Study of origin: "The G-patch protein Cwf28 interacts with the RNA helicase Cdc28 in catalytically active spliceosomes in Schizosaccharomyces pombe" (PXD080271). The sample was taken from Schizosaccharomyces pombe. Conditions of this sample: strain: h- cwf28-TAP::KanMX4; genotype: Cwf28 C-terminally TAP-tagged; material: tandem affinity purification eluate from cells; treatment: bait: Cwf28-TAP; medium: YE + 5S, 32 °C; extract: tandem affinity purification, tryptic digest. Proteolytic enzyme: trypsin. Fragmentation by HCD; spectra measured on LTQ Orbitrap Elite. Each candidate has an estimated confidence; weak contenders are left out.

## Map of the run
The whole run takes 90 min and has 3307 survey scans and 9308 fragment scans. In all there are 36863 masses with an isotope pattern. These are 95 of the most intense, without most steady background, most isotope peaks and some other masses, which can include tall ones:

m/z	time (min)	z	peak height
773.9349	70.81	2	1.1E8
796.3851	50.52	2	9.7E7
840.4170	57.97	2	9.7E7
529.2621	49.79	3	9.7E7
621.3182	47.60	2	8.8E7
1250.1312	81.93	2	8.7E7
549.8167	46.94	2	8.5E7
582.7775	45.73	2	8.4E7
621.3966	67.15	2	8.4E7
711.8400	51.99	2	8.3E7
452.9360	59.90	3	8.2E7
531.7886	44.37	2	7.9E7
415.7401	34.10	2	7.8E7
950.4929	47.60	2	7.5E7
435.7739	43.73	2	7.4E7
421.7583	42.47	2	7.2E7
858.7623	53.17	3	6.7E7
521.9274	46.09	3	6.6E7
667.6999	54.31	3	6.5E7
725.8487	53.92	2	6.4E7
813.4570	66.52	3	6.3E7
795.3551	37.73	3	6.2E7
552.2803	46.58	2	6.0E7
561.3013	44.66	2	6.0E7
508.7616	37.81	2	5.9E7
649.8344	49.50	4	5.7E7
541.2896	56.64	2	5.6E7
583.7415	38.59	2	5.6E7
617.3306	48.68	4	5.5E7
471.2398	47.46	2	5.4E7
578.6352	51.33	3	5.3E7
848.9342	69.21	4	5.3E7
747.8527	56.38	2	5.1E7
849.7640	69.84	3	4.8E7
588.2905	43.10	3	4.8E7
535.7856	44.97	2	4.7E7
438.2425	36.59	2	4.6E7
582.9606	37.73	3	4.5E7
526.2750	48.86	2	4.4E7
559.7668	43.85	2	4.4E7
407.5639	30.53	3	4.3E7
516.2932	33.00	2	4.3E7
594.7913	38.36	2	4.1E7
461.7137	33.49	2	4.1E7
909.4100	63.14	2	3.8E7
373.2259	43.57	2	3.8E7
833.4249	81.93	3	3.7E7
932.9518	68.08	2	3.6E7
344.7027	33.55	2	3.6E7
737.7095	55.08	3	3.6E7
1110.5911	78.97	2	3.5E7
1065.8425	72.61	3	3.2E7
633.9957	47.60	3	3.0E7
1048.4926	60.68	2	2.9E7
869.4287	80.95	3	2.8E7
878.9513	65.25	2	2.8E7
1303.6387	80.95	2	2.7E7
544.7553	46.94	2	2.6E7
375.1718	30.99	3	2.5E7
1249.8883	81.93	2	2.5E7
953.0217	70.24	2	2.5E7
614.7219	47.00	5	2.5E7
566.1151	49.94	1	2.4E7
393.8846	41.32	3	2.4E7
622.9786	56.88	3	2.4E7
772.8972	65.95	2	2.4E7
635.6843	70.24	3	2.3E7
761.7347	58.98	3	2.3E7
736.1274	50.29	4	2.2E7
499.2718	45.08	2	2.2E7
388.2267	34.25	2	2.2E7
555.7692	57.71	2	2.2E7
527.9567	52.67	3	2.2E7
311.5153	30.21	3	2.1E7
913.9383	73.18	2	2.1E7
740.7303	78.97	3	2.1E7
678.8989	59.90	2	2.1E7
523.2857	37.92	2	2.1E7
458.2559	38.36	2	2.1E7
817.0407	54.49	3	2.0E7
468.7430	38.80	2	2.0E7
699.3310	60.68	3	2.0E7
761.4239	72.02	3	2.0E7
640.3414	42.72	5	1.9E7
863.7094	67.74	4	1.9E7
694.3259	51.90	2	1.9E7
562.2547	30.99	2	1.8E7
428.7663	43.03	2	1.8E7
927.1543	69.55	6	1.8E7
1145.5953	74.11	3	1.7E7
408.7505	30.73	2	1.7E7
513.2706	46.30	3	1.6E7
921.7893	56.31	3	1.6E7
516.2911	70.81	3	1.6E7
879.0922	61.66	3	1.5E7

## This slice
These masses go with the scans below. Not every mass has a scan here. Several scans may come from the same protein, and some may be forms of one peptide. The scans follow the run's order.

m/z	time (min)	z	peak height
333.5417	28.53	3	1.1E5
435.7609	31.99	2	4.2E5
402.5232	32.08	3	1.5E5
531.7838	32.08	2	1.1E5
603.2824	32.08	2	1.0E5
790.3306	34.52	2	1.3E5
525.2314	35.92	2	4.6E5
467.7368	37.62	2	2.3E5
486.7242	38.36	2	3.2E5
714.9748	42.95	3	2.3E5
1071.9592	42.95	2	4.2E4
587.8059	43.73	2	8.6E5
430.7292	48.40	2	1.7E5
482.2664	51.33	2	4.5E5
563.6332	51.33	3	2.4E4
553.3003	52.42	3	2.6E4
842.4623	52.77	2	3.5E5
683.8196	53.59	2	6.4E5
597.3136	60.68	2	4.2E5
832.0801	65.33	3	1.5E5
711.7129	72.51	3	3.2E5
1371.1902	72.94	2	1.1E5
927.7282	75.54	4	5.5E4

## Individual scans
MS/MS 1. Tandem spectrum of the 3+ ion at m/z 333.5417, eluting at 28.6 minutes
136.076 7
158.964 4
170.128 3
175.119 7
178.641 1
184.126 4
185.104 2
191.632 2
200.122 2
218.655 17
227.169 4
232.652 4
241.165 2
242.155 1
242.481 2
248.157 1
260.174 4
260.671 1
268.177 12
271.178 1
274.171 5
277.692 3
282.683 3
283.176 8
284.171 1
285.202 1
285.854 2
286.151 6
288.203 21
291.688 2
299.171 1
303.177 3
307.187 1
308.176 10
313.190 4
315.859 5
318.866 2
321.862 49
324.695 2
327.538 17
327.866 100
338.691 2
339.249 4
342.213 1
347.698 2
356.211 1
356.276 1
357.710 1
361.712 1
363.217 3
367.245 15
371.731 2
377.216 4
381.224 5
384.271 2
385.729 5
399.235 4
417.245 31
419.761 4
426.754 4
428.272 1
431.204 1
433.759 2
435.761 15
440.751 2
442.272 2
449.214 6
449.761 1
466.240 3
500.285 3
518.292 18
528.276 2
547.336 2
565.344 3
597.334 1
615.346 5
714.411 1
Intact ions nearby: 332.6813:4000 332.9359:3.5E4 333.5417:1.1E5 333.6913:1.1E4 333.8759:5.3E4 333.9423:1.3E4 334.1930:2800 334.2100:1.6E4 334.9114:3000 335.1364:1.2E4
Peak assignments:
y1 175.12
b3-NH3²⁺ 184.13
y3-H2O²⁺ 200.12
b4-NH3²⁺ 232.65
b4²⁺ 241.17
b2-NH3 268.18
y2-NH3 271.18
b5-H2O²⁺ 282.68
b5-NH3²⁺ 283.18
b2 285.20
y2 288.20
b5²⁺ 291.69
y5-H2O²⁺ 299.17
y5²⁺ 308.18
p-H2O³⁺ 327.54
p-NH3³⁺ 327.87
b6-NH3²⁺ 347.70
b6²⁺ 356.21
a3 356.28
y6²⁺ 357.71
b3-NH3 367.25
b3 384.27
y3-H2O 399.24
y3 417.25
y7-H2O²⁺ 426.75
y7²⁺ 435.76
y4-H2O 500.29
y4 518.29
b5-NH3 565.34
y5-H2O 597.33
y5 615.35
y6 714.41
Interpretation: KRVPTELR [0.99]
Protein: Uncharacterized J domain-containing protein C4H3.01 (SPAC4H3.01, Q10209)

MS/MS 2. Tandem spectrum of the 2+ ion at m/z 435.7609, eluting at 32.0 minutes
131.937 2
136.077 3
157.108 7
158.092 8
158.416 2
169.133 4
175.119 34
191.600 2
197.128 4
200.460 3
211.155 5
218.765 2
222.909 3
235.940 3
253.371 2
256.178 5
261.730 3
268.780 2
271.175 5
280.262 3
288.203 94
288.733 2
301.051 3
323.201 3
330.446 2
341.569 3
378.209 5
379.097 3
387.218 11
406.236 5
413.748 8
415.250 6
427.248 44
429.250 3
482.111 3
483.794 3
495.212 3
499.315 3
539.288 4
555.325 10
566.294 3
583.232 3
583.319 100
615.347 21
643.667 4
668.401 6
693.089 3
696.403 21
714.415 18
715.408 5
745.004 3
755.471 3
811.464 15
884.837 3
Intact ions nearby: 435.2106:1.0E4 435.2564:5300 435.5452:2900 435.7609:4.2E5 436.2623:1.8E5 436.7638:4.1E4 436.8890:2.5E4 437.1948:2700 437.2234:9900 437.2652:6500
Compared with scan 1, the neutral mass is about 128.10 Da lighter. Shared peaks include that scan's y1, y2, y5 and y6. Shifted by that mass: that scan's b3 to 256.18 (b2 here).
Peak assignments:
y1-H2O 157.11
y1-NH3 158.09
internal VP-CO 169.13
y1 175.12
internal VP 197.13
b2 256.18
y2-NH3 271.18
y2 288.20
p-NH3²⁺ 427.25
a5 555.33
b5-NH3 566.29
b5 583.32
y5 615.35
b6 696.40
y6 714.42
Interpretation: RVPTELR [0.90]
Protein: Uncharacterized J domain-containing protein C4H3.01 (SPAC4H3.01, Q10209)

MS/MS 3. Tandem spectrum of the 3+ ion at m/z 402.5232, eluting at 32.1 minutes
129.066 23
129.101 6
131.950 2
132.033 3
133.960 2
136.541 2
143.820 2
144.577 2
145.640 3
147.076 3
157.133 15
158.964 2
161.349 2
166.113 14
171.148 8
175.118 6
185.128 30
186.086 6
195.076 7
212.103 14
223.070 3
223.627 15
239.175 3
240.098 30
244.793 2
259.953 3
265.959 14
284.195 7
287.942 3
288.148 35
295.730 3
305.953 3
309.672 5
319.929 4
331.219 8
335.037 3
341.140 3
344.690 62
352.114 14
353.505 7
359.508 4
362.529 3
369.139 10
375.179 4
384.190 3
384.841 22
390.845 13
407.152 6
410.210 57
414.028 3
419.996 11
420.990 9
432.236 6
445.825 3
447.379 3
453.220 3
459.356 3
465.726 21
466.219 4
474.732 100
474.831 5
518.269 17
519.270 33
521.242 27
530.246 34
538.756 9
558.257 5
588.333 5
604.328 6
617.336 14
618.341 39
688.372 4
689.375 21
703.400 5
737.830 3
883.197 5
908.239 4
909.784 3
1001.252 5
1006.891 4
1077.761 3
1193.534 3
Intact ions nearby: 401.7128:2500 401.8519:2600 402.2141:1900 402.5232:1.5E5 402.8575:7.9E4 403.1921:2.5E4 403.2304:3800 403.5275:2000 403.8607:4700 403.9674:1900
Peak assignments:
y2²⁺ 166.11
y1 175.12
y3²⁺ 223.63
b2-H2O 240.10
y4²⁺ 288.15
y2 331.22
y5²⁺ 344.69
y8³⁺ 359.51
b3-H2O 369.14
y6²⁺ 410.21
y7-H2O²⁺ 465.73
y7-NH3²⁺ 466.22
y7²⁺ 474.73
y8-NH3²⁺ 530.25
y8²⁺ 538.76
y4-NH3 558.26
y5 688.37
Interpretation: EQEMIEDRR [0.99]
Protein: Uncharacterized J domain-containing protein C4H3.01 (SPAC4H3.01, Q10209)

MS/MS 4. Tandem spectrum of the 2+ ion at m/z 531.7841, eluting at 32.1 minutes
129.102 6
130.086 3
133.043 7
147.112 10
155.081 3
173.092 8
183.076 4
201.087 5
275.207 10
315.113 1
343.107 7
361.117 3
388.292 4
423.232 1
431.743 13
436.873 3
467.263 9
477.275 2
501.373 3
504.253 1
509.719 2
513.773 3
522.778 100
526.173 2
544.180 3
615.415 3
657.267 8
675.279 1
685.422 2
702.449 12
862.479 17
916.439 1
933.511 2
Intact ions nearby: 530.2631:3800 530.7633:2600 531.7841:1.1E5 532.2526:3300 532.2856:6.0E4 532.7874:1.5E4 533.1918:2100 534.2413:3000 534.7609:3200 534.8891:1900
Peak assignments:
y1-H2O 129.10
y1-NH3 130.09
immonium C(cam) 133.04
y1 147.11
a2 173.09
b2-H2O 183.08
b2 201.09
y2 275.21
b3-H2O 343.11
b3 361.12
y3 388.29
y7-NH3²⁺ 423.23
y7²⁺ 431.74
y8²⁺ 467.26
y4 501.37
p-H2O²⁺ 522.78
b5-H2O 544.18
y5 615.42
b6-H2O 657.27
b6 675.28
y6-NH3 685.42
y6 702.45
y7 862.48
y8 933.51
Interpretation: EAC(+57.02)SNLLKK [0.99]
Protein: Uncharacterized J domain-containing protein C4H3.01 (SPAC4H3.01, Q10209)

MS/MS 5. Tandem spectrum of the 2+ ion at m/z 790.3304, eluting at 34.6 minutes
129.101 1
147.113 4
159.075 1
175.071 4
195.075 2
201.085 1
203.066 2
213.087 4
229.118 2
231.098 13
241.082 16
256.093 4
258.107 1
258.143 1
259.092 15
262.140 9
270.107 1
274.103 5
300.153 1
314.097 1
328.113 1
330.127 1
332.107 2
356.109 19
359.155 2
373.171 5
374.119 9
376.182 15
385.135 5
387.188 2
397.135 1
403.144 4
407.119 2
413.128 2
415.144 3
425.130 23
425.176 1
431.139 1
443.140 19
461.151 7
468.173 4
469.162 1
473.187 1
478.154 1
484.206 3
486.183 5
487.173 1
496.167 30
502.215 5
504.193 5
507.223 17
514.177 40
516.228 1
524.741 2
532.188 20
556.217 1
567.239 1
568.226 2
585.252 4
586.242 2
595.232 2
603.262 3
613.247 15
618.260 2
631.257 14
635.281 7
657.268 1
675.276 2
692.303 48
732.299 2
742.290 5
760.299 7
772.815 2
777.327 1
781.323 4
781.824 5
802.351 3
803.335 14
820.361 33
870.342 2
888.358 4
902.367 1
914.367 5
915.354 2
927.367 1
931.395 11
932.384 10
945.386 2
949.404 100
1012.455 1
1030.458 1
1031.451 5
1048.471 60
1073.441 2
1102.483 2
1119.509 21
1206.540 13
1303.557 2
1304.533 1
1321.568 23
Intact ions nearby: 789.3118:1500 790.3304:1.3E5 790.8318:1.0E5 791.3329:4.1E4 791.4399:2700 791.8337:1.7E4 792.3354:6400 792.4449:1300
Peak assignments:
y1-H2O 129.10
y1 147.11
internal SA 159.08
internal DS-CO 175.07
internal DS 203.07
internal VE 229.12
a2 231.10
b2-H2O 241.08
internal DSA-H2O 256.09
internal EQ 258.11
internal SAV 258.14
b2 259.09
y2 262.14
internal DSA 274.10
internal AVE 300.15
internal EDS-H2O 314.10
internal EDS 332.11
b3-H2O 356.11
y3-NH3 359.16
internal DSAV 373.17
b3 374.12
y3 376.18
internal SAVE 387.19
internal EDSA 403.14
b4-H2O 443.14
b4 461.15
a5 504.19
y4 507.22
b5-H2O 514.18
y9-NH3²⁺ 516.23
y9²⁺ 524.74
b5 532.19
a6 603.26
b6-H2O 613.25
y5-NH3 618.26
b6 631.26
y5 635.28
y6-NH3 675.28
y6 692.30
a7 732.30
b7-H2O 742.29
b7 760.30
p-H2O²⁺ 781.32
p-NH3²⁺ 781.82
y7-H2O 802.35
y7-NH3 803.34
y7 820.36
b8-H2O 870.34
b8 888.36
b9-H2O 927.37
y8-H2O 931.40
y8-NH3 932.38
b9 945.39
y8 949.40
y9-H2O 1030.46
y9-NH3 1031.45
y9 1048.47
b10 1073.44
y10-NH3 1102.48
y10 1119.51
y11 1206.54
y12-H2O 1303.56
y12-NH3 1304.53
y12 1321.57
Interpretation: EEDSAVEQGQMNDK [0.99]
Protein: Uncharacterized J domain-containing protein C4H3.01 (SPAC4H3.01, Q10209)

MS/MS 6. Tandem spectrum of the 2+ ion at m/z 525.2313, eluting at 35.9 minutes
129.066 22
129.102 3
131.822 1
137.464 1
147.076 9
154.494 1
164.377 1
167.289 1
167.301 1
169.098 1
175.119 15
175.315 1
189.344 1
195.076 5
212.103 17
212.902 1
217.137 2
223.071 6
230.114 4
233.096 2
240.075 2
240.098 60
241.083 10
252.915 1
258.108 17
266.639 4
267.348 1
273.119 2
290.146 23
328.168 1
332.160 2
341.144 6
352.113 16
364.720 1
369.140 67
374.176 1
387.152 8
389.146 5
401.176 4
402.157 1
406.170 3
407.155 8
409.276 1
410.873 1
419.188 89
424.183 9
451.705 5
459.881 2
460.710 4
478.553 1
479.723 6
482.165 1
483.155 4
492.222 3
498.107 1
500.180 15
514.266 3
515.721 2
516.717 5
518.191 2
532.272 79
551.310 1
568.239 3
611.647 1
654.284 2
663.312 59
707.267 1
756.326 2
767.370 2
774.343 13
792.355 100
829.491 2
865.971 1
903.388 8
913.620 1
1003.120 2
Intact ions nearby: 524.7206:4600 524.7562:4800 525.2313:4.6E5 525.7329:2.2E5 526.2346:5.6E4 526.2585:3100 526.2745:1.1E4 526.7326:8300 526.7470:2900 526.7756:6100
Relative to scan 3, the neutral mass is about 156.10 Da lighter. Shared peaks include that scan's y1. Shifted by that mass, divided by the ion's charge: scan 3's y5 to 532.27 (y4 here), y5²⁺ to 266.64 (y4²⁺ here), y6²⁺ to 332.16 (y5²⁺ here), y8²⁺ to 460.71 (y7²⁺ here).
Peak assignments:
y1 175.12
a2 230.11
b2-H2O 240.10
b2-NH3 241.08
b2 258.11
y4²⁺ 266.64
y2-NH3 273.12
y2 290.15
y5²⁺ 332.16
b3-H2O 369.14
internal EMI 374.18
b3 387.15
internal QEM 389.15
y3-H2O 401.18
y3-NH3 402.16
y3 419.19
y7-H2O²⁺ 451.71
y7²⁺ 460.71
b4-H2O 500.18
y4-H2O 514.27
p-NH3²⁺ 516.72
b4 518.19
y4 532.27
y5 663.31
y6-H2O 774.34
y6 792.36
y7-NH3 903.39
Interpretation: EQEMIEDR [0.99]
Protein: Uncharacterized J domain-containing protein C4H3.01 (SPAC4H3.01, Q10209)

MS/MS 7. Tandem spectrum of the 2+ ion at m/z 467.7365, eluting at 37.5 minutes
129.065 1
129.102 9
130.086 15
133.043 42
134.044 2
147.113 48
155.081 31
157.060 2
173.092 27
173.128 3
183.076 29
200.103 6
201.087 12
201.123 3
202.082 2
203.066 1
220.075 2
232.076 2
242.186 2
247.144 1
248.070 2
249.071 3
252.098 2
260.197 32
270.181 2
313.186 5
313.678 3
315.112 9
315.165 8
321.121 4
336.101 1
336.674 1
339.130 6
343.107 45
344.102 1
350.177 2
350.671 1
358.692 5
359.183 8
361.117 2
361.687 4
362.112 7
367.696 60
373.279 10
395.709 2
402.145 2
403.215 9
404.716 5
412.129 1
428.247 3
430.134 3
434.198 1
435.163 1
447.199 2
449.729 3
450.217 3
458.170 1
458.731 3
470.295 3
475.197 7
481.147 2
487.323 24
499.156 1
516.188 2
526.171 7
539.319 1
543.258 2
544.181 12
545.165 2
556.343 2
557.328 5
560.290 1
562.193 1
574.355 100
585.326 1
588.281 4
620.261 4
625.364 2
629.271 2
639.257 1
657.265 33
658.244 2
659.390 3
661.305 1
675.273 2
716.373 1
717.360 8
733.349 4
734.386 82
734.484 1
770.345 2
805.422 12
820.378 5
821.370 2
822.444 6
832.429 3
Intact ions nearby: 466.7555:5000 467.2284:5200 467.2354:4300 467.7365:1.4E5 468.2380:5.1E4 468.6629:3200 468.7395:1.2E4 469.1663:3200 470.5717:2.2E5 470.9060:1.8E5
Against scan 4, the neutral mass is about 128.10 Da lighter. Recurring here: that scan's b2, b3, b6 and y1. Shifted by that mass: that scan's y3 to 260.20 (y2 here), y4 to 373.28 (y3 here), y5 to 487.32 (y4 here), y6 to 574.36 (y5 here), y7 to 734.39 (y6 here).
Peak assignments:
y1-H2O 129.10
y1-NH3 130.09
immonium C(cam) 133.04
immonium C(cam) M+1 134.04
y1 147.11
a2 173.09
b2-H2O 183.08
b2 201.09
internal SN 202.08
internal C(+57.02)S-CO 220.08
internal AC(+57.02) 232.08
y2-H2O 242.19
internal C(+57.02)S 248.07
y2 260.20
internal SNL 315.17
b3-H2O 343.11
internal C(+57.02)SN-H2O 344.10
y6-H2O²⁺ 358.69
y6-NH3²⁺ 359.18
b3 361.12
internal C(+57.02)SN 362.11
y6²⁺ 367.70
y3 373.28
y7²⁺ 403.22
internal SNLL 428.25
b4-H2O 430.13
p-H2O²⁺ 458.73
y4-NH3 470.30
internal C(+57.02)SNL 475.20
y4 487.32
b5-H2O 544.18
b5-NH3 545.17
y5-H2O 556.34
y5-NH3 557.33
b5 562.19
y5 574.36
b6-H2O 657.27
b6-NH3 658.24
b6 675.27
y6-H2O 716.37
y6-NH3 717.36
y6 734.39
b7-H2O 770.35
y7 805.42
Interpretation: EAC(+57.02)SNLLK [0.99]
Protein: Uncharacterized J domain-containing protein C4H3.01 (SPAC4H3.01, Q10209)

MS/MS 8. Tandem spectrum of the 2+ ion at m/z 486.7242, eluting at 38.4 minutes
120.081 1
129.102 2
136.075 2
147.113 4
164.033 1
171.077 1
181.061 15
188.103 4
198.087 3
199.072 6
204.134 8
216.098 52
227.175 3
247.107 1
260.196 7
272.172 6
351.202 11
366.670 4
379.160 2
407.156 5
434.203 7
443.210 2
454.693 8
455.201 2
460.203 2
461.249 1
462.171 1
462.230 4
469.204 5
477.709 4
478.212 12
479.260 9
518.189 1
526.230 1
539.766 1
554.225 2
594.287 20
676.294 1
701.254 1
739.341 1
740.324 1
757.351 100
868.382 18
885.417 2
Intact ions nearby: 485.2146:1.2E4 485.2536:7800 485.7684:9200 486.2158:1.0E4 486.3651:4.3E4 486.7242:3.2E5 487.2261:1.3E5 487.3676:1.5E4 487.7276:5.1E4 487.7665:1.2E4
Peak assignments:
immonium F 120.08
y1-H2O 129.10
immonium Y 136.08
y1 147.11
a2 188.10
b2-H2O 198.09
b2-NH3 199.07
y2 204.13
b2 216.10
y3 351.20
b3 379.16
internal QYD 407.16
y7-H2O²⁺ 434.20
y7²⁺ 443.21
y4-H2O 461.25
y4-NH3 462.23
p-NH3²⁺ 478.21
y4 479.26
internal YDQF 554.23
y5 594.29
y6-H2O 739.34
y6-NH3 740.32
y6 757.35
y7-NH3 868.38
y7 885.42
Interpretation: SQYDQFGK [0.99]
Protein: Uncharacterized J domain-containing protein C4H3.01 (SPAC4H3.01, Q10209)

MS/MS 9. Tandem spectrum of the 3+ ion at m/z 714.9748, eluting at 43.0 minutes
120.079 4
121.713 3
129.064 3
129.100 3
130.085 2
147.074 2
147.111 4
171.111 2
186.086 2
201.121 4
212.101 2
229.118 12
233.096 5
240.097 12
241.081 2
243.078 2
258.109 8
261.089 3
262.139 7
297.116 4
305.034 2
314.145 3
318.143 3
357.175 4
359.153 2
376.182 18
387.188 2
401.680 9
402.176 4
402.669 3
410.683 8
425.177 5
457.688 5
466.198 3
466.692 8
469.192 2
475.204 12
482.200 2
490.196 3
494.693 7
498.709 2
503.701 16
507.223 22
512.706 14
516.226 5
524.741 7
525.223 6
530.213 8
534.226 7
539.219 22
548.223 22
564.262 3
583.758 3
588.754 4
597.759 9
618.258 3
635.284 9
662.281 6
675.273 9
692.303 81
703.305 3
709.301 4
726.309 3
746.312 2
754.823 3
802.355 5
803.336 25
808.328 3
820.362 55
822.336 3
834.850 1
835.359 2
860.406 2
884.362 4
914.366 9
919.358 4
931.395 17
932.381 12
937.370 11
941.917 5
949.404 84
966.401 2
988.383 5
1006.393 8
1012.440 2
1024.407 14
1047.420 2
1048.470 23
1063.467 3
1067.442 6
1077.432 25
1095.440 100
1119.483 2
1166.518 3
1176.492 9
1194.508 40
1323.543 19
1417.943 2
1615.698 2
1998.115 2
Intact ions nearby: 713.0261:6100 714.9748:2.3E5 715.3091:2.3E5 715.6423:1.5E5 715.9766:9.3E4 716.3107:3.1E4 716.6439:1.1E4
Compared with scan 5, the neutral mass is about 563.26 Da heavier. The peaks in common include scan 5's y3, y4, y5, y6, y7, y8, y9 and y9²⁺. Moved by the same mass: that scan's b2 to 822.34 (b6 here), b3 to 937.37 (b7 here), b4 to 1024.41 (b8 here), b5 to 1095.44 (b9 here), b6 to 1194.51 (b10 here).
Peak assignments:
immonium F 120.08
y1-H2O 129.10
y1-NH3 130.09
y1 147.11
internal AV 171.11
internal QG 186.09
internal VE-CO 201.12
internal VE 229.12
a2 233.10
internal EQ-H2O 240.10
b2-H2O 243.08
internal EQ 258.11
b2 261.09
y2 262.14
internal QGQ 314.15
y5²⁺ 318.14
internal VEQ 357.18
y3-NH3 359.15
y3 376.18
internal SAVE 387.19
y7-H2O²⁺ 401.68
y7-NH3²⁺ 402.18
b6-H2O²⁺ 402.67
y7²⁺ 410.68
y8-H2O²⁺ 466.20
y8-NH3²⁺ 466.69
b7²⁺ 469.19
y8²⁺ 475.20
y4-NH3 490.20
b8-H2O²⁺ 503.70
y4 507.22
b8²⁺ 512.71
y9-NH3²⁺ 516.23
y9²⁺ 524.74
b9-H2O²⁺ 539.22
b9²⁺ 548.22
b4 564.26
b10-H2O²⁺ 588.75
b10²⁺ 597.76
y5-NH3 618.26
y5 635.28
b11²⁺ 662.28
y6-NH3 675.27
y6 692.30
p-NH3³⁺ 709.30
b12²⁺ 726.31
b13-NH3²⁺ 746.31
b13²⁺ 754.82
y7-H2O 802.36
y7-NH3 803.34
y7 820.36
b6 822.34
b15²⁺ 884.36
b7-H2O 919.36
y8-H2O 931.40
y8-NH3 932.38
b7 937.37
y16²⁺ 941.92
y8 949.40
b8-H2O 1006.39
b8 1024.41
y9 1048.47
a9 1067.44
b9-H2O 1077.43
b9 1095.44
a10 1166.52
b10-H2O 1176.49
b10 1194.51
b11 1323.54
Interpretation: EMFREEDSAVEQGQMNDK [0.99]
Protein: Uncharacterized J domain-containing protein C4H3.01 (SPAC4H3.01, Q10209)

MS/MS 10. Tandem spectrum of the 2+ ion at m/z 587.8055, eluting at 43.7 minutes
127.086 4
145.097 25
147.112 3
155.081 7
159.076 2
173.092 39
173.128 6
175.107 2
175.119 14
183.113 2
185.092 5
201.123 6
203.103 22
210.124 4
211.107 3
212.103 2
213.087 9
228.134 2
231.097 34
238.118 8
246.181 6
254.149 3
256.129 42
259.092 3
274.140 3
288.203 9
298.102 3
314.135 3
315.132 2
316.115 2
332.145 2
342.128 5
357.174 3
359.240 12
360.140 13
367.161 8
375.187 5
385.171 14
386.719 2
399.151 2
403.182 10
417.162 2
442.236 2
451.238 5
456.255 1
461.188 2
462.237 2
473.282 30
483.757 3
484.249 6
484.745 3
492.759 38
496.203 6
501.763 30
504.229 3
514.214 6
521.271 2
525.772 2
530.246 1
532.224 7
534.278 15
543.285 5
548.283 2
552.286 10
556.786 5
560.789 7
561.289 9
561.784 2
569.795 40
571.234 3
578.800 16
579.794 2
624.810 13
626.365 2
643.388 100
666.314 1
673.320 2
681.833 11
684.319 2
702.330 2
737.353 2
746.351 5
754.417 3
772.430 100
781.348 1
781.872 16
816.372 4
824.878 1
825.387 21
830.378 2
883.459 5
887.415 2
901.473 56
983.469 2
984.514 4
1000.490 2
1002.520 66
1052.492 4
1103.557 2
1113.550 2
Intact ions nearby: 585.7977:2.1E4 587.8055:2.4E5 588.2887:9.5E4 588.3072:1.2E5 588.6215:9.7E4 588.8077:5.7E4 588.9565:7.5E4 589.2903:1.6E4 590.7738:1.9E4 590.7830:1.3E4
Peak assignments:
a2 145.10
b2-H2O 155.08
b2 173.09
internal TT-CO 175.11
y1 175.12
internal TT-H2O 185.09
internal TT 203.10
internal TE-H2O 213.09
internal LN 228.13
internal TE 231.10
b3-H2O 256.13
internal EE 259.09
b3 274.14
y2 288.20
internal EEG-H2O 298.10
internal TTE-H2O 314.14
internal EEG 316.12
internal TTE 332.15
internal TEE-H2O 342.13
y3 359.24
internal TEE 360.14
a4 375.19
b4-H2O 385.17
y7²⁺ 386.72
b4 403.18
internal TEEG 417.16
y8-H2O²⁺ 442.24
y8²⁺ 451.24
y4-NH3 456.26
internal TTEE 461.19
y4 473.28
y9-H2O²⁺ 492.76
y9²⁺ 501.76
a5 504.23
b5-H2O 514.21
b5 532.22
y10-H2O²⁺ 543.29
y10²⁺ 552.29
b6-H2O 571.23
p-H2O²⁺ 578.80
y6-NH3 626.37
y6 643.39
b7-H2O 684.32
b7 702.33
y7-H2O 754.42
y7 772.43
b8 816.37
y8-H2O 883.46
b9 887.42
y8 901.47
b10-NH3 983.47
y9-H2O 984.51
b10 1000.49
y9 1002.52
Interpretation: ATTEEGLNALR [0.99]
Protein: Uncharacterized J domain-containing protein C4H3.01 (SPAC4H3.01, Q10209)

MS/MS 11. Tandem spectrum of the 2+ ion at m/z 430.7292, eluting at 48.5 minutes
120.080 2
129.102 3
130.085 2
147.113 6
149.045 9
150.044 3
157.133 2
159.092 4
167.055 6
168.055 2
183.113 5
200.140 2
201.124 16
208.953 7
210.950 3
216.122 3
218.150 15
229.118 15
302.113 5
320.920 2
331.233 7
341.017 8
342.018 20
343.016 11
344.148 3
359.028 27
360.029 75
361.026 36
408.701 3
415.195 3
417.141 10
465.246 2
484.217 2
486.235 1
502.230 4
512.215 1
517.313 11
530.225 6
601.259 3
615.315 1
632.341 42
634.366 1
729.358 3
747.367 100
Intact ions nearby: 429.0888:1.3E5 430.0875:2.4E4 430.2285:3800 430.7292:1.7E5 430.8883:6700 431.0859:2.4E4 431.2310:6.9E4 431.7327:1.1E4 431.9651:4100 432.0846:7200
Peak assignments:
y1-H2O 129.10
y1-NH3 130.09
y1 147.11
immonium W 159.09
y2-H2O 200.14
a2 201.12
y2 218.15
b2 229.12
internal DW 302.11
y3 331.23
b3 344.15
internal DWI 415.20
internal DDW 417.14
internal DWIA 486.24
a4 502.23
b4-H2O 512.22
y4 517.31
b4 530.23
y5-NH3 615.32
y5 632.34
y6-H2O 729.36
y6 747.37
Interpretation: LDDWIAK [0.99]
Protein: Uncharacterized J domain-containing protein C4H3.01 (SPAC4H3.01, Q10209)

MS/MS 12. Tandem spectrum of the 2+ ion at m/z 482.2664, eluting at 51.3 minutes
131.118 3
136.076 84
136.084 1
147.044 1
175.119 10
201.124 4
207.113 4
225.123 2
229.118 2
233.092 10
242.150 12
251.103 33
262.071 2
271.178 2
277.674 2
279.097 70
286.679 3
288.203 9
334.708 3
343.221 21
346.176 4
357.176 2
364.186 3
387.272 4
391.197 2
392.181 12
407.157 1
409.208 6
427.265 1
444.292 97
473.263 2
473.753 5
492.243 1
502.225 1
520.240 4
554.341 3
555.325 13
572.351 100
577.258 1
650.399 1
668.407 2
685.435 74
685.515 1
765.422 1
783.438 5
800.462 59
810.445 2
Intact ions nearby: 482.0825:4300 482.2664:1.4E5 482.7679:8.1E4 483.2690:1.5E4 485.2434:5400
Peak assignments:
immonium Y 136.08
y1 175.12
internal DI-CO 201.12
internal DI 229.12
internal IQ 242.15
a2 251.10
y2-NH3 271.18
b2 279.10
y5²⁺ 286.68
y2 288.20
y6-NH3²⁺ 334.71
y6²⁺ 343.22
internal DIQ 357.18
a3 364.19
y3 387.27
b3 392.18
y4-NH3 427.27
y4 444.29
p-H2O²⁺ 473.26
p-NH3²⁺ 473.75
a4 492.24
b4-H2O 502.23
b4 520.24
y5-NH3 555.33
y5 572.35
b5 577.26
y6-NH3 668.41
y6 685.44
y7-NH3 783.44
y7 800.46
Interpretation: YDIQGVLR [0.99]
Protein: Uncharacterized J domain-containing protein C4H3.01 (SPAC4H3.01, Q10209)

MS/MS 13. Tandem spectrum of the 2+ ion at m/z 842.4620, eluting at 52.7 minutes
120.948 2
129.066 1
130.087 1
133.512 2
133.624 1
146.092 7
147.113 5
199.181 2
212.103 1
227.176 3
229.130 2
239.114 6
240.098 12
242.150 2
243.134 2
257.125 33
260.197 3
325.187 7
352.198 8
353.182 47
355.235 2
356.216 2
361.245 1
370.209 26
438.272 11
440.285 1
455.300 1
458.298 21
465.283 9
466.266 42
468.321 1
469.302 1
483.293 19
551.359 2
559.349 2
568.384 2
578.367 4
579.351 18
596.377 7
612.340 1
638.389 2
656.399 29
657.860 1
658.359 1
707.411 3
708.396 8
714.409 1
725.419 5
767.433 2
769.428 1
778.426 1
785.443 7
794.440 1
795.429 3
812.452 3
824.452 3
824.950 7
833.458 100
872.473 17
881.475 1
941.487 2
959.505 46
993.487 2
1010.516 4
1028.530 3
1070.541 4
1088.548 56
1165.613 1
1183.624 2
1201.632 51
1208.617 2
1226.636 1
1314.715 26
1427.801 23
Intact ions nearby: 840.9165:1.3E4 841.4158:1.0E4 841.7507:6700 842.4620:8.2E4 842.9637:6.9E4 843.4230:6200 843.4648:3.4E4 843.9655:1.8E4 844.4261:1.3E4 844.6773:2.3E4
Peak assignments:
y1-NH3 130.09
y1 147.11
internal LL-CO 199.18
internal LL 227.18
a2 229.13
b2-H2O 239.11
b2-NH3 240.10
internal QL 242.15
internal LE 243.13
b2 257.13
y2 260.20
b3-H2O 352.20
b3-NH3 353.18
internal QLL 355.24
internal LLE 356.22
y3 361.25
b3 370.21
y4-H2O 440.29
a4 455.30
y4 458.30
b4-H2O 465.28
b4-NH3 466.27
internal QLLL 468.32
internal LLLE 469.30
b4 483.29
y5 559.35
a5 568.38
b5-H2O 578.37
b5-NH3 579.35
b5 596.38
y6-H2O 638.39
y6 656.40
y12²⁺ 657.86
y12²⁺ M+1 658.36
b6-H2O 707.41
b6-NH3 708.40
y13²⁺ 714.41
b6 725.42
y7-H2O 767.43
y14-H2O²⁺ 769.43
y14²⁺ 778.43
y7 785.44
b7-H2O 794.44
b7-NH3 795.43
b7 812.45
p-H2O²⁺ 833.46
y8 872.47
b8-H2O 881.48
y9-H2O 941.49
y9 959.51
b9-H2O 1010.52
b9 1028.53
y10-H2O 1070.54
y10 1088.55
y11-H2O 1183.62
y11 1201.63
b11-H2O 1208.62
b11 1226.64
y12 1314.72
y13 1427.80
Interpretation: QQLLLESSEPTPTIK [0.99]
Protein: Uncharacterized J domain-containing protein C4H3.01 (SPAC4H3.01, Q10209)

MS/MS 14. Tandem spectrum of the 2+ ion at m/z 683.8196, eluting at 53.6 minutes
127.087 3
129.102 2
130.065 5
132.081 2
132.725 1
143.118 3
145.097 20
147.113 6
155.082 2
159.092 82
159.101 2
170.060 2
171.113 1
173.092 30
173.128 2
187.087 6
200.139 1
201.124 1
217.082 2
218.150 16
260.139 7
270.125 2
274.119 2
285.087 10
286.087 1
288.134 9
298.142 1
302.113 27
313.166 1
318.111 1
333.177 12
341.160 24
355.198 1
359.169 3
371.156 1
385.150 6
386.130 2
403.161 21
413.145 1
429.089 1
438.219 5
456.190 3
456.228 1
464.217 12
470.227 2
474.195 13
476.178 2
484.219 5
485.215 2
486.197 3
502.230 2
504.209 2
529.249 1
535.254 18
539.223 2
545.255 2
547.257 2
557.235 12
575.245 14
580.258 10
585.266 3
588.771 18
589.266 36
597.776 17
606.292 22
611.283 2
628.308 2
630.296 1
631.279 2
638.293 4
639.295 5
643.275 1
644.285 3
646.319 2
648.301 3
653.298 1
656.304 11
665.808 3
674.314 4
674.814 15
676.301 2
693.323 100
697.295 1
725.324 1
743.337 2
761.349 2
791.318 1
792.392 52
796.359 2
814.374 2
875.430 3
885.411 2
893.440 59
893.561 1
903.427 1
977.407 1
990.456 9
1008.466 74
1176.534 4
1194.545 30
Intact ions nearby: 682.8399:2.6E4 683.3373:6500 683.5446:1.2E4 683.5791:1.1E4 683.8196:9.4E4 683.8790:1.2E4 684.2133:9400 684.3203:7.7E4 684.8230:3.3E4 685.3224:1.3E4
Peak assignments:
y1-H2O 129.10
a2 145.10
y1 147.11
b2-H2O 155.08
immonium W 159.09
b2 173.09
y2-H2O 200.14
y2-NH3 201.12
internal DT 217.08
y2 218.15
internal TW-CO 260.14
internal TW-H2O 270.13
internal WD-CO 274.12
internal TW 288.13
internal WD 302.11
internal AMD 318.11
y3 333.18
b3-H2O 341.16
b3 359.17
internal TWD-H2O 385.15
internal TWD 403.16
y9-H2O²⁺ 438.22
b4-H2O 456.19
y4 464.22
b4 474.20
internal WDTV 502.23
internal TWDT 504.21
y5 535.25
b5-H2O 557.24
b5 575.25
y11-H2O²⁺ 588.77
y6-NH3 589.27
y11²⁺ 597.78
y6 606.29
y12-H2O²⁺ 639.30
a6 646.32
y12²⁺ 648.30
b6-H2O 656.30
b6 674.31
p-H2O²⁺ 674.81
y7-NH3 676.30
y7 693.32
b7-H2O 743.34
b7 761.35
y8 792.39
b8-H2O 814.37
y9-H2O 875.43
b9-H2O 885.41
y9 893.44
b9 903.43
y10-H2O 990.46
y10 1008.47
y11-H2O 1176.53
y11 1194.55
Interpretation: ATWDTVSAAMDAK [0.99]
Protein: Uncharacterized J domain-containing protein C4H3.01 (SPAC4H3.01, Q10209)

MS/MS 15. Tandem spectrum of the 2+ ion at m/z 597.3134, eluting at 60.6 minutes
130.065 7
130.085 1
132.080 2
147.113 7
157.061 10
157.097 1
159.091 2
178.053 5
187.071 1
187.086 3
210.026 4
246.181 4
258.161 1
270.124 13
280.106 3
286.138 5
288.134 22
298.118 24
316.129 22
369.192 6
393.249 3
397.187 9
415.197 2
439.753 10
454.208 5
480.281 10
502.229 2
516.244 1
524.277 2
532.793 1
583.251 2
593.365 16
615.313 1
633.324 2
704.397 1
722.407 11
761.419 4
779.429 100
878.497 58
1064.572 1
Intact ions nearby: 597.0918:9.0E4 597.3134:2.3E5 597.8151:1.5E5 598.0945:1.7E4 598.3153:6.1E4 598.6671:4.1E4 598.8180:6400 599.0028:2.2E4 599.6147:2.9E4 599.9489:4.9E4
Peak assignments:
y1-NH3 130.09
y1 147.11
internal VG 157.10
immonium W 159.09
internal GE 187.07
y2 246.18
internal VGE 286.14
a2 288.13
b2-H2O 298.12
b2 316.13
y3 393.25
b3-H2O 397.19
b3 415.20
y8²⁺ 439.75
b4-H2O 454.21
y4 480.28
y9-NH3²⁺ 524.28
y9²⁺ 532.79
b5-H2O 583.25
y5 593.37
y6-H2O 704.40
y6 722.41
y7-H2O 761.42
y7 779.43
y8 878.50
y9 1064.57
Interpretation: EWVGELSFVK [0.99]
Protein: Uncharacterized J domain-containing protein C4H3.01 (SPAC4H3.01, Q10209)

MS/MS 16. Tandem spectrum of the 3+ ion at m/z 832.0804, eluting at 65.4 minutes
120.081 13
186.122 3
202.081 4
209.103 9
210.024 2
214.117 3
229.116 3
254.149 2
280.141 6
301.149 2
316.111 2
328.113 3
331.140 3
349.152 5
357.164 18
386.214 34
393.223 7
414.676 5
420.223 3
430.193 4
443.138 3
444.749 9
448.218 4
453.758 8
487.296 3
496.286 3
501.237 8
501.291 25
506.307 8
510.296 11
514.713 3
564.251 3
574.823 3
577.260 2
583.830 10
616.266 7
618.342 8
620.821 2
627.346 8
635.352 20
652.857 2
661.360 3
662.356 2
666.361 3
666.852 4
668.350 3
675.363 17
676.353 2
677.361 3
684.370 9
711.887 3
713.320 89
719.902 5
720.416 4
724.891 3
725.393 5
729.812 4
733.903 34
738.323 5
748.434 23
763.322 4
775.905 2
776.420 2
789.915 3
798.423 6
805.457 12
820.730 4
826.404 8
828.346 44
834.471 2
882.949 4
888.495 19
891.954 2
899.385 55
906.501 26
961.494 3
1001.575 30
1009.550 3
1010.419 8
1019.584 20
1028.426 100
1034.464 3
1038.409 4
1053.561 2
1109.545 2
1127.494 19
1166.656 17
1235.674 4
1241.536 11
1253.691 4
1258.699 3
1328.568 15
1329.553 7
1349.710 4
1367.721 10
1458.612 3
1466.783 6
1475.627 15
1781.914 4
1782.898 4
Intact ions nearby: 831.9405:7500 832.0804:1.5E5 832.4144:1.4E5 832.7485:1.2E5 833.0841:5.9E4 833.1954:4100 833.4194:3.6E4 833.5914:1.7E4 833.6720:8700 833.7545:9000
Peak assignments:
immonium F 120.08
internal NV-CO 186.12
internal SN 202.08
b2 209.10
internal NV 214.12
internal VE 229.12
b3 280.14
internal SNV 301.15
internal EAD 316.11
internal DPD 328.11
internal FSN-H2O 331.14
internal FSN 349.15
y6²⁺ 357.16
y3 386.21
b4 393.22
y7²⁺ 414.68
internal SNVE 430.19
internal DPDD 443.14
b9-H2O²⁺ 444.75
internal FSNV 448.22
b9²⁺ 453.76
y4 501.24
b10-H2O²⁺ 501.29
b5 506.31
b10²⁺ 510.30
y9²⁺ 514.71
y10²⁺ 564.25
b11-H2O²⁺ 574.82
b11²⁺ 583.83
y5 616.27
b12-H2O²⁺ 618.34
b12²⁺ 627.35
b6 635.35
b13-H2O²⁺ 675.36
b13²⁺ 684.37
y6 713.32
b14-H2O²⁺ 724.89
b14-NH3²⁺ 725.39
y13-NH3²⁺ 729.81
b14²⁺ 733.90
y13²⁺ 738.32
b7 748.43
b15-NH3²⁺ 789.92
b15²⁺ 798.42
b8 805.46
p-NH3³⁺ 826.40
y7 828.35
b17-NH3²⁺ 882.95
b9-H2O 888.50
y8 899.39
b9 906.50
b10-H2O 1001.58
y9-H2O 1010.42
b10 1019.58
y9 1028.43
y10 1127.49
b11 1166.66
b12-H2O 1235.67
y11 1241.54
b12 1253.69
y12 1328.57
b13-H2O 1349.71
b13 1367.72
y13-NH3 1458.61
b14 1466.78
y13 1475.63
b17 1781.91
Interpretation: AHALLEIGTIFSNVEADPDDPNR [0.99]
Protein: Uncharacterized J domain-containing protein C4H3.01 (SPAC4H3.01, Q10209)

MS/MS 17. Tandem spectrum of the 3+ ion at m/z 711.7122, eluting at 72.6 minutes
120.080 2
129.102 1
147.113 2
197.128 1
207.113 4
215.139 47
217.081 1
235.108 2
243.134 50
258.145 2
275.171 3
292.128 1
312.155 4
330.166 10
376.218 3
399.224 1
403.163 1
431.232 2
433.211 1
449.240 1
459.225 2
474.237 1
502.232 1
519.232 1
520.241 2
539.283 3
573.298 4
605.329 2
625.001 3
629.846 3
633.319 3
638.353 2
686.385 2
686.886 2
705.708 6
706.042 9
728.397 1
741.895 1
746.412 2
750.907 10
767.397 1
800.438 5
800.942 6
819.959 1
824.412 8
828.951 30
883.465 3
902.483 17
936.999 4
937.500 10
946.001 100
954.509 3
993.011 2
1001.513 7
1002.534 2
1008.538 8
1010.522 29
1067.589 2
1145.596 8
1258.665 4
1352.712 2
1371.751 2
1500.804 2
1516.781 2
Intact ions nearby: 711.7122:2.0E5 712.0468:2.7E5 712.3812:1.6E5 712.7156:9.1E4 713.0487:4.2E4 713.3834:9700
Peak assignments:
immonium F 120.08
y1-H2O 129.10
y1 147.11
internal SF-CO 207.11
a2 215.14
internal ES 217.08
internal SF 235.11
b2 243.13
y2-NH3 258.15
y2 275.17
internal SFG 292.13
b3-H2O 312.16
b3 330.17
y3 376.22
internal GVEI 399.22
internal FGVE 433.21
b4-H2O 459.23
y4 539.28
y10²⁺ 573.30
a6 605.33
y11²⁺ 629.85
b6 633.32
y5 638.35
y12²⁺ 686.39
y12²⁺ M+1 686.89
p-H2O³⁺ 705.71
p-NH3³⁺ 706.04
y13-H2O²⁺ 741.90
y13²⁺ 750.91
y6 767.40
y14²⁺ 800.44
y14²⁺ M+1 800.94
y7 824.41
y15²⁺ 828.95
y16²⁺ 902.48
y17-H2O²⁺ 937.00
y8 937.50
y17²⁺ 946.00
y18-H2O²⁺ 1001.51
y9 1008.54
y18²⁺ 1010.52
y10 1145.60
y11 1258.67
y12 1371.75
y13 1500.80
Interpretation: IESFGVEILHAIGEVYTQK [0.99]
Protein: Uncharacterized J domain-containing protein C4H3.01 (SPAC4H3.01, Q10209)

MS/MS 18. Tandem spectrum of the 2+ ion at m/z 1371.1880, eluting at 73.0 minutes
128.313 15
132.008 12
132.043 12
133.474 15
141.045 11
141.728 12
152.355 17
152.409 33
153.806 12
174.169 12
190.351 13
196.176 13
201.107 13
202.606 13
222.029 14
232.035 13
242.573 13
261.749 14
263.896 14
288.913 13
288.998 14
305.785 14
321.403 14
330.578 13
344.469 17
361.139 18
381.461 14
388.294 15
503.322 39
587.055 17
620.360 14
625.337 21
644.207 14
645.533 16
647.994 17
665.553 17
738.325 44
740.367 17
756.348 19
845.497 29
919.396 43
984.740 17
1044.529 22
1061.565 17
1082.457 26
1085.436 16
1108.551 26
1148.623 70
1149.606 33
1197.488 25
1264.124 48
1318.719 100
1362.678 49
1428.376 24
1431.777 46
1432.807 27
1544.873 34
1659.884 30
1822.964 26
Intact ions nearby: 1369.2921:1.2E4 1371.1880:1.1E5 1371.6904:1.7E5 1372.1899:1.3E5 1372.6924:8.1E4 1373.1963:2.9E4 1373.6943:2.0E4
Peak assignments:
y3 388.29
y4 503.32
b7-H2O 738.33
b7 756.35
y8 845.50
b8 919.40
y10-NH3 1044.53
y10 1061.57
b9 1082.46
y20²⁺ 1108.55
y11 1148.62
b10 1197.49
y23²⁺ 1264.12
y13 1318.72
p-NH3²⁺ 1362.68
y14 1431.78
y15 1544.87
y16 1659.88
y17 1822.96
Interpretation: (+42.01)-ATPVDTEYYDLLGISTDATAVDIKK [0.99]
Protein: Uncharacterized J domain-containing protein C4H3.01 (SPAC4H3.01, Q10209)

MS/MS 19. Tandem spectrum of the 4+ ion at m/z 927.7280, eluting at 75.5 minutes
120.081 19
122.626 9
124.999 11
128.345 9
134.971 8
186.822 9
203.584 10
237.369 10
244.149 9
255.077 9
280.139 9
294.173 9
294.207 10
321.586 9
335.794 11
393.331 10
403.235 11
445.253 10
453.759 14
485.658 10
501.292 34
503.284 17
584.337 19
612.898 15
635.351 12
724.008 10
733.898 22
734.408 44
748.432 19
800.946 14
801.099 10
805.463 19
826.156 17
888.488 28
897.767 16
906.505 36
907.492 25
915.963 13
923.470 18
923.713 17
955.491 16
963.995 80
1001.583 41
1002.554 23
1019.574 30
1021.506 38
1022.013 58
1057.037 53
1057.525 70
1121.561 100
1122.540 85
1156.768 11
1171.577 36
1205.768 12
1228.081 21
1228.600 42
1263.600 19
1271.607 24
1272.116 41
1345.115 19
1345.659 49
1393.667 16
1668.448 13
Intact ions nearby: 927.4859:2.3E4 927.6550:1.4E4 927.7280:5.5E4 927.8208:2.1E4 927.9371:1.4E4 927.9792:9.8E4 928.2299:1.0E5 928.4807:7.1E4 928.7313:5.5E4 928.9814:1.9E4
Compared with scan 16, the neutral mass is about 1213.66 Da heavier. Recurring here: that scan's b3, b6, b7, b8, b9, b9²⁺, b10 and b14²⁺. Shifted by that mass, divided by the ion's charge: that scan's y6²⁺ to 964.00 (y16²⁺ here), y7²⁺ to 1021.51 (y17²⁺ here), y9²⁺ to 1121.56 (y19²⁺ here).
Peak assignments:
immonium F 120.08
b3 280.14
b8²⁺ 403.24
b9²⁺ 453.76
b10-H2O²⁺ 501.29
y4 503.28
b6 635.35
b14²⁺ 733.90
b7 748.43
b8 805.46
b9-H2O 888.49
b9 906.51
p-NH3⁴⁺ 923.47
y8-NH3 955.49
y16²⁺ 964.00
b10-H2O 1001.58
b10 1019.57
y17²⁺ 1021.51
y17²⁺ M+1 1022.01
y18²⁺ 1057.04
y19²⁺ 1121.56
y22²⁺ 1271.61
y22²⁺ M+1 1272.12
Interpretation: AHALLEIGTIFSNVEADPDDPNRIFENLILENK [0.90]
Protein: Uncharacterized J domain-containing protein C4H3.01 (SPAC4H3.01, Q10209)

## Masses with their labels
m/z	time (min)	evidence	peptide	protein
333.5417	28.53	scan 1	KRVPTELR	SPAC4H3.01
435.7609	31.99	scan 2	RVPTELR	SPAC4H3.01
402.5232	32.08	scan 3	EQEMIEDRR	SPAC4H3.01
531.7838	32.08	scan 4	EAC(+57.02)SNLLKK	SPAC4H3.01
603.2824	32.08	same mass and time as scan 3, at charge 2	EQEMIEDRR	SPAC4H3.01
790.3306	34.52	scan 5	EEDSAVEQGQMNDK	SPAC4H3.01
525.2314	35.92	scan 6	EQEMIEDR	SPAC4H3.01
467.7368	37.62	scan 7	EAC(+57.02)SNLLK	SPAC4H3.01
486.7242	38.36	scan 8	SQYDQFGK	SPAC4H3.01
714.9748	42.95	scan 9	EMFREEDSAVEQGQMNDK	SPAC4H3.01
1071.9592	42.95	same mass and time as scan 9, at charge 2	EMFREEDSAVEQGQMNDK	SPAC4H3.01
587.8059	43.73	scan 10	ATTEEGLNALR	SPAC4H3.01
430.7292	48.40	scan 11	LDDWIAK	SPAC4H3.01
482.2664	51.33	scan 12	YDIQGVLR	SPAC4H3.01
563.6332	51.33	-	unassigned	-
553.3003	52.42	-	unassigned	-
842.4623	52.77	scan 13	QQLLLESSEPTPTIK	SPAC4H3.01
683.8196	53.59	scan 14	ATWDTVSAAMDAK	SPAC4H3.01
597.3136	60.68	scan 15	EWVGELSFVK	SPAC4H3.01
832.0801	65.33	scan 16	AHALLEIGTIFSNVEADPDDPNR	SPAC4H3.01
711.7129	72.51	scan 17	IESFGVEILHAIGEVYTQK	SPAC4H3.01
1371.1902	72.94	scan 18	(+42.01)-ATPVDTEYYDLLGISTDATAVDIKK	SPAC4H3.01
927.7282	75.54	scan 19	AHALLEIGTIFSNVEADPDDPNRIFENLILENK	SPAC4H3.01

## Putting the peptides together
- Scans 1, 2, 3, 4, 5, 6, 7, 8, 9, 10, 11, 12, 13, 14, 15, 16, 17, 18 and 19: 19 peptides of Uncharacterized J domain-containing protein C4H3.01 (SPAC4H3.01, Q10209). These scans cover residues 2-26, 68-75, 102-144, 166-174, 188-205, 217-235, 263-275, 318-341 and 345-377 of its 392 residues.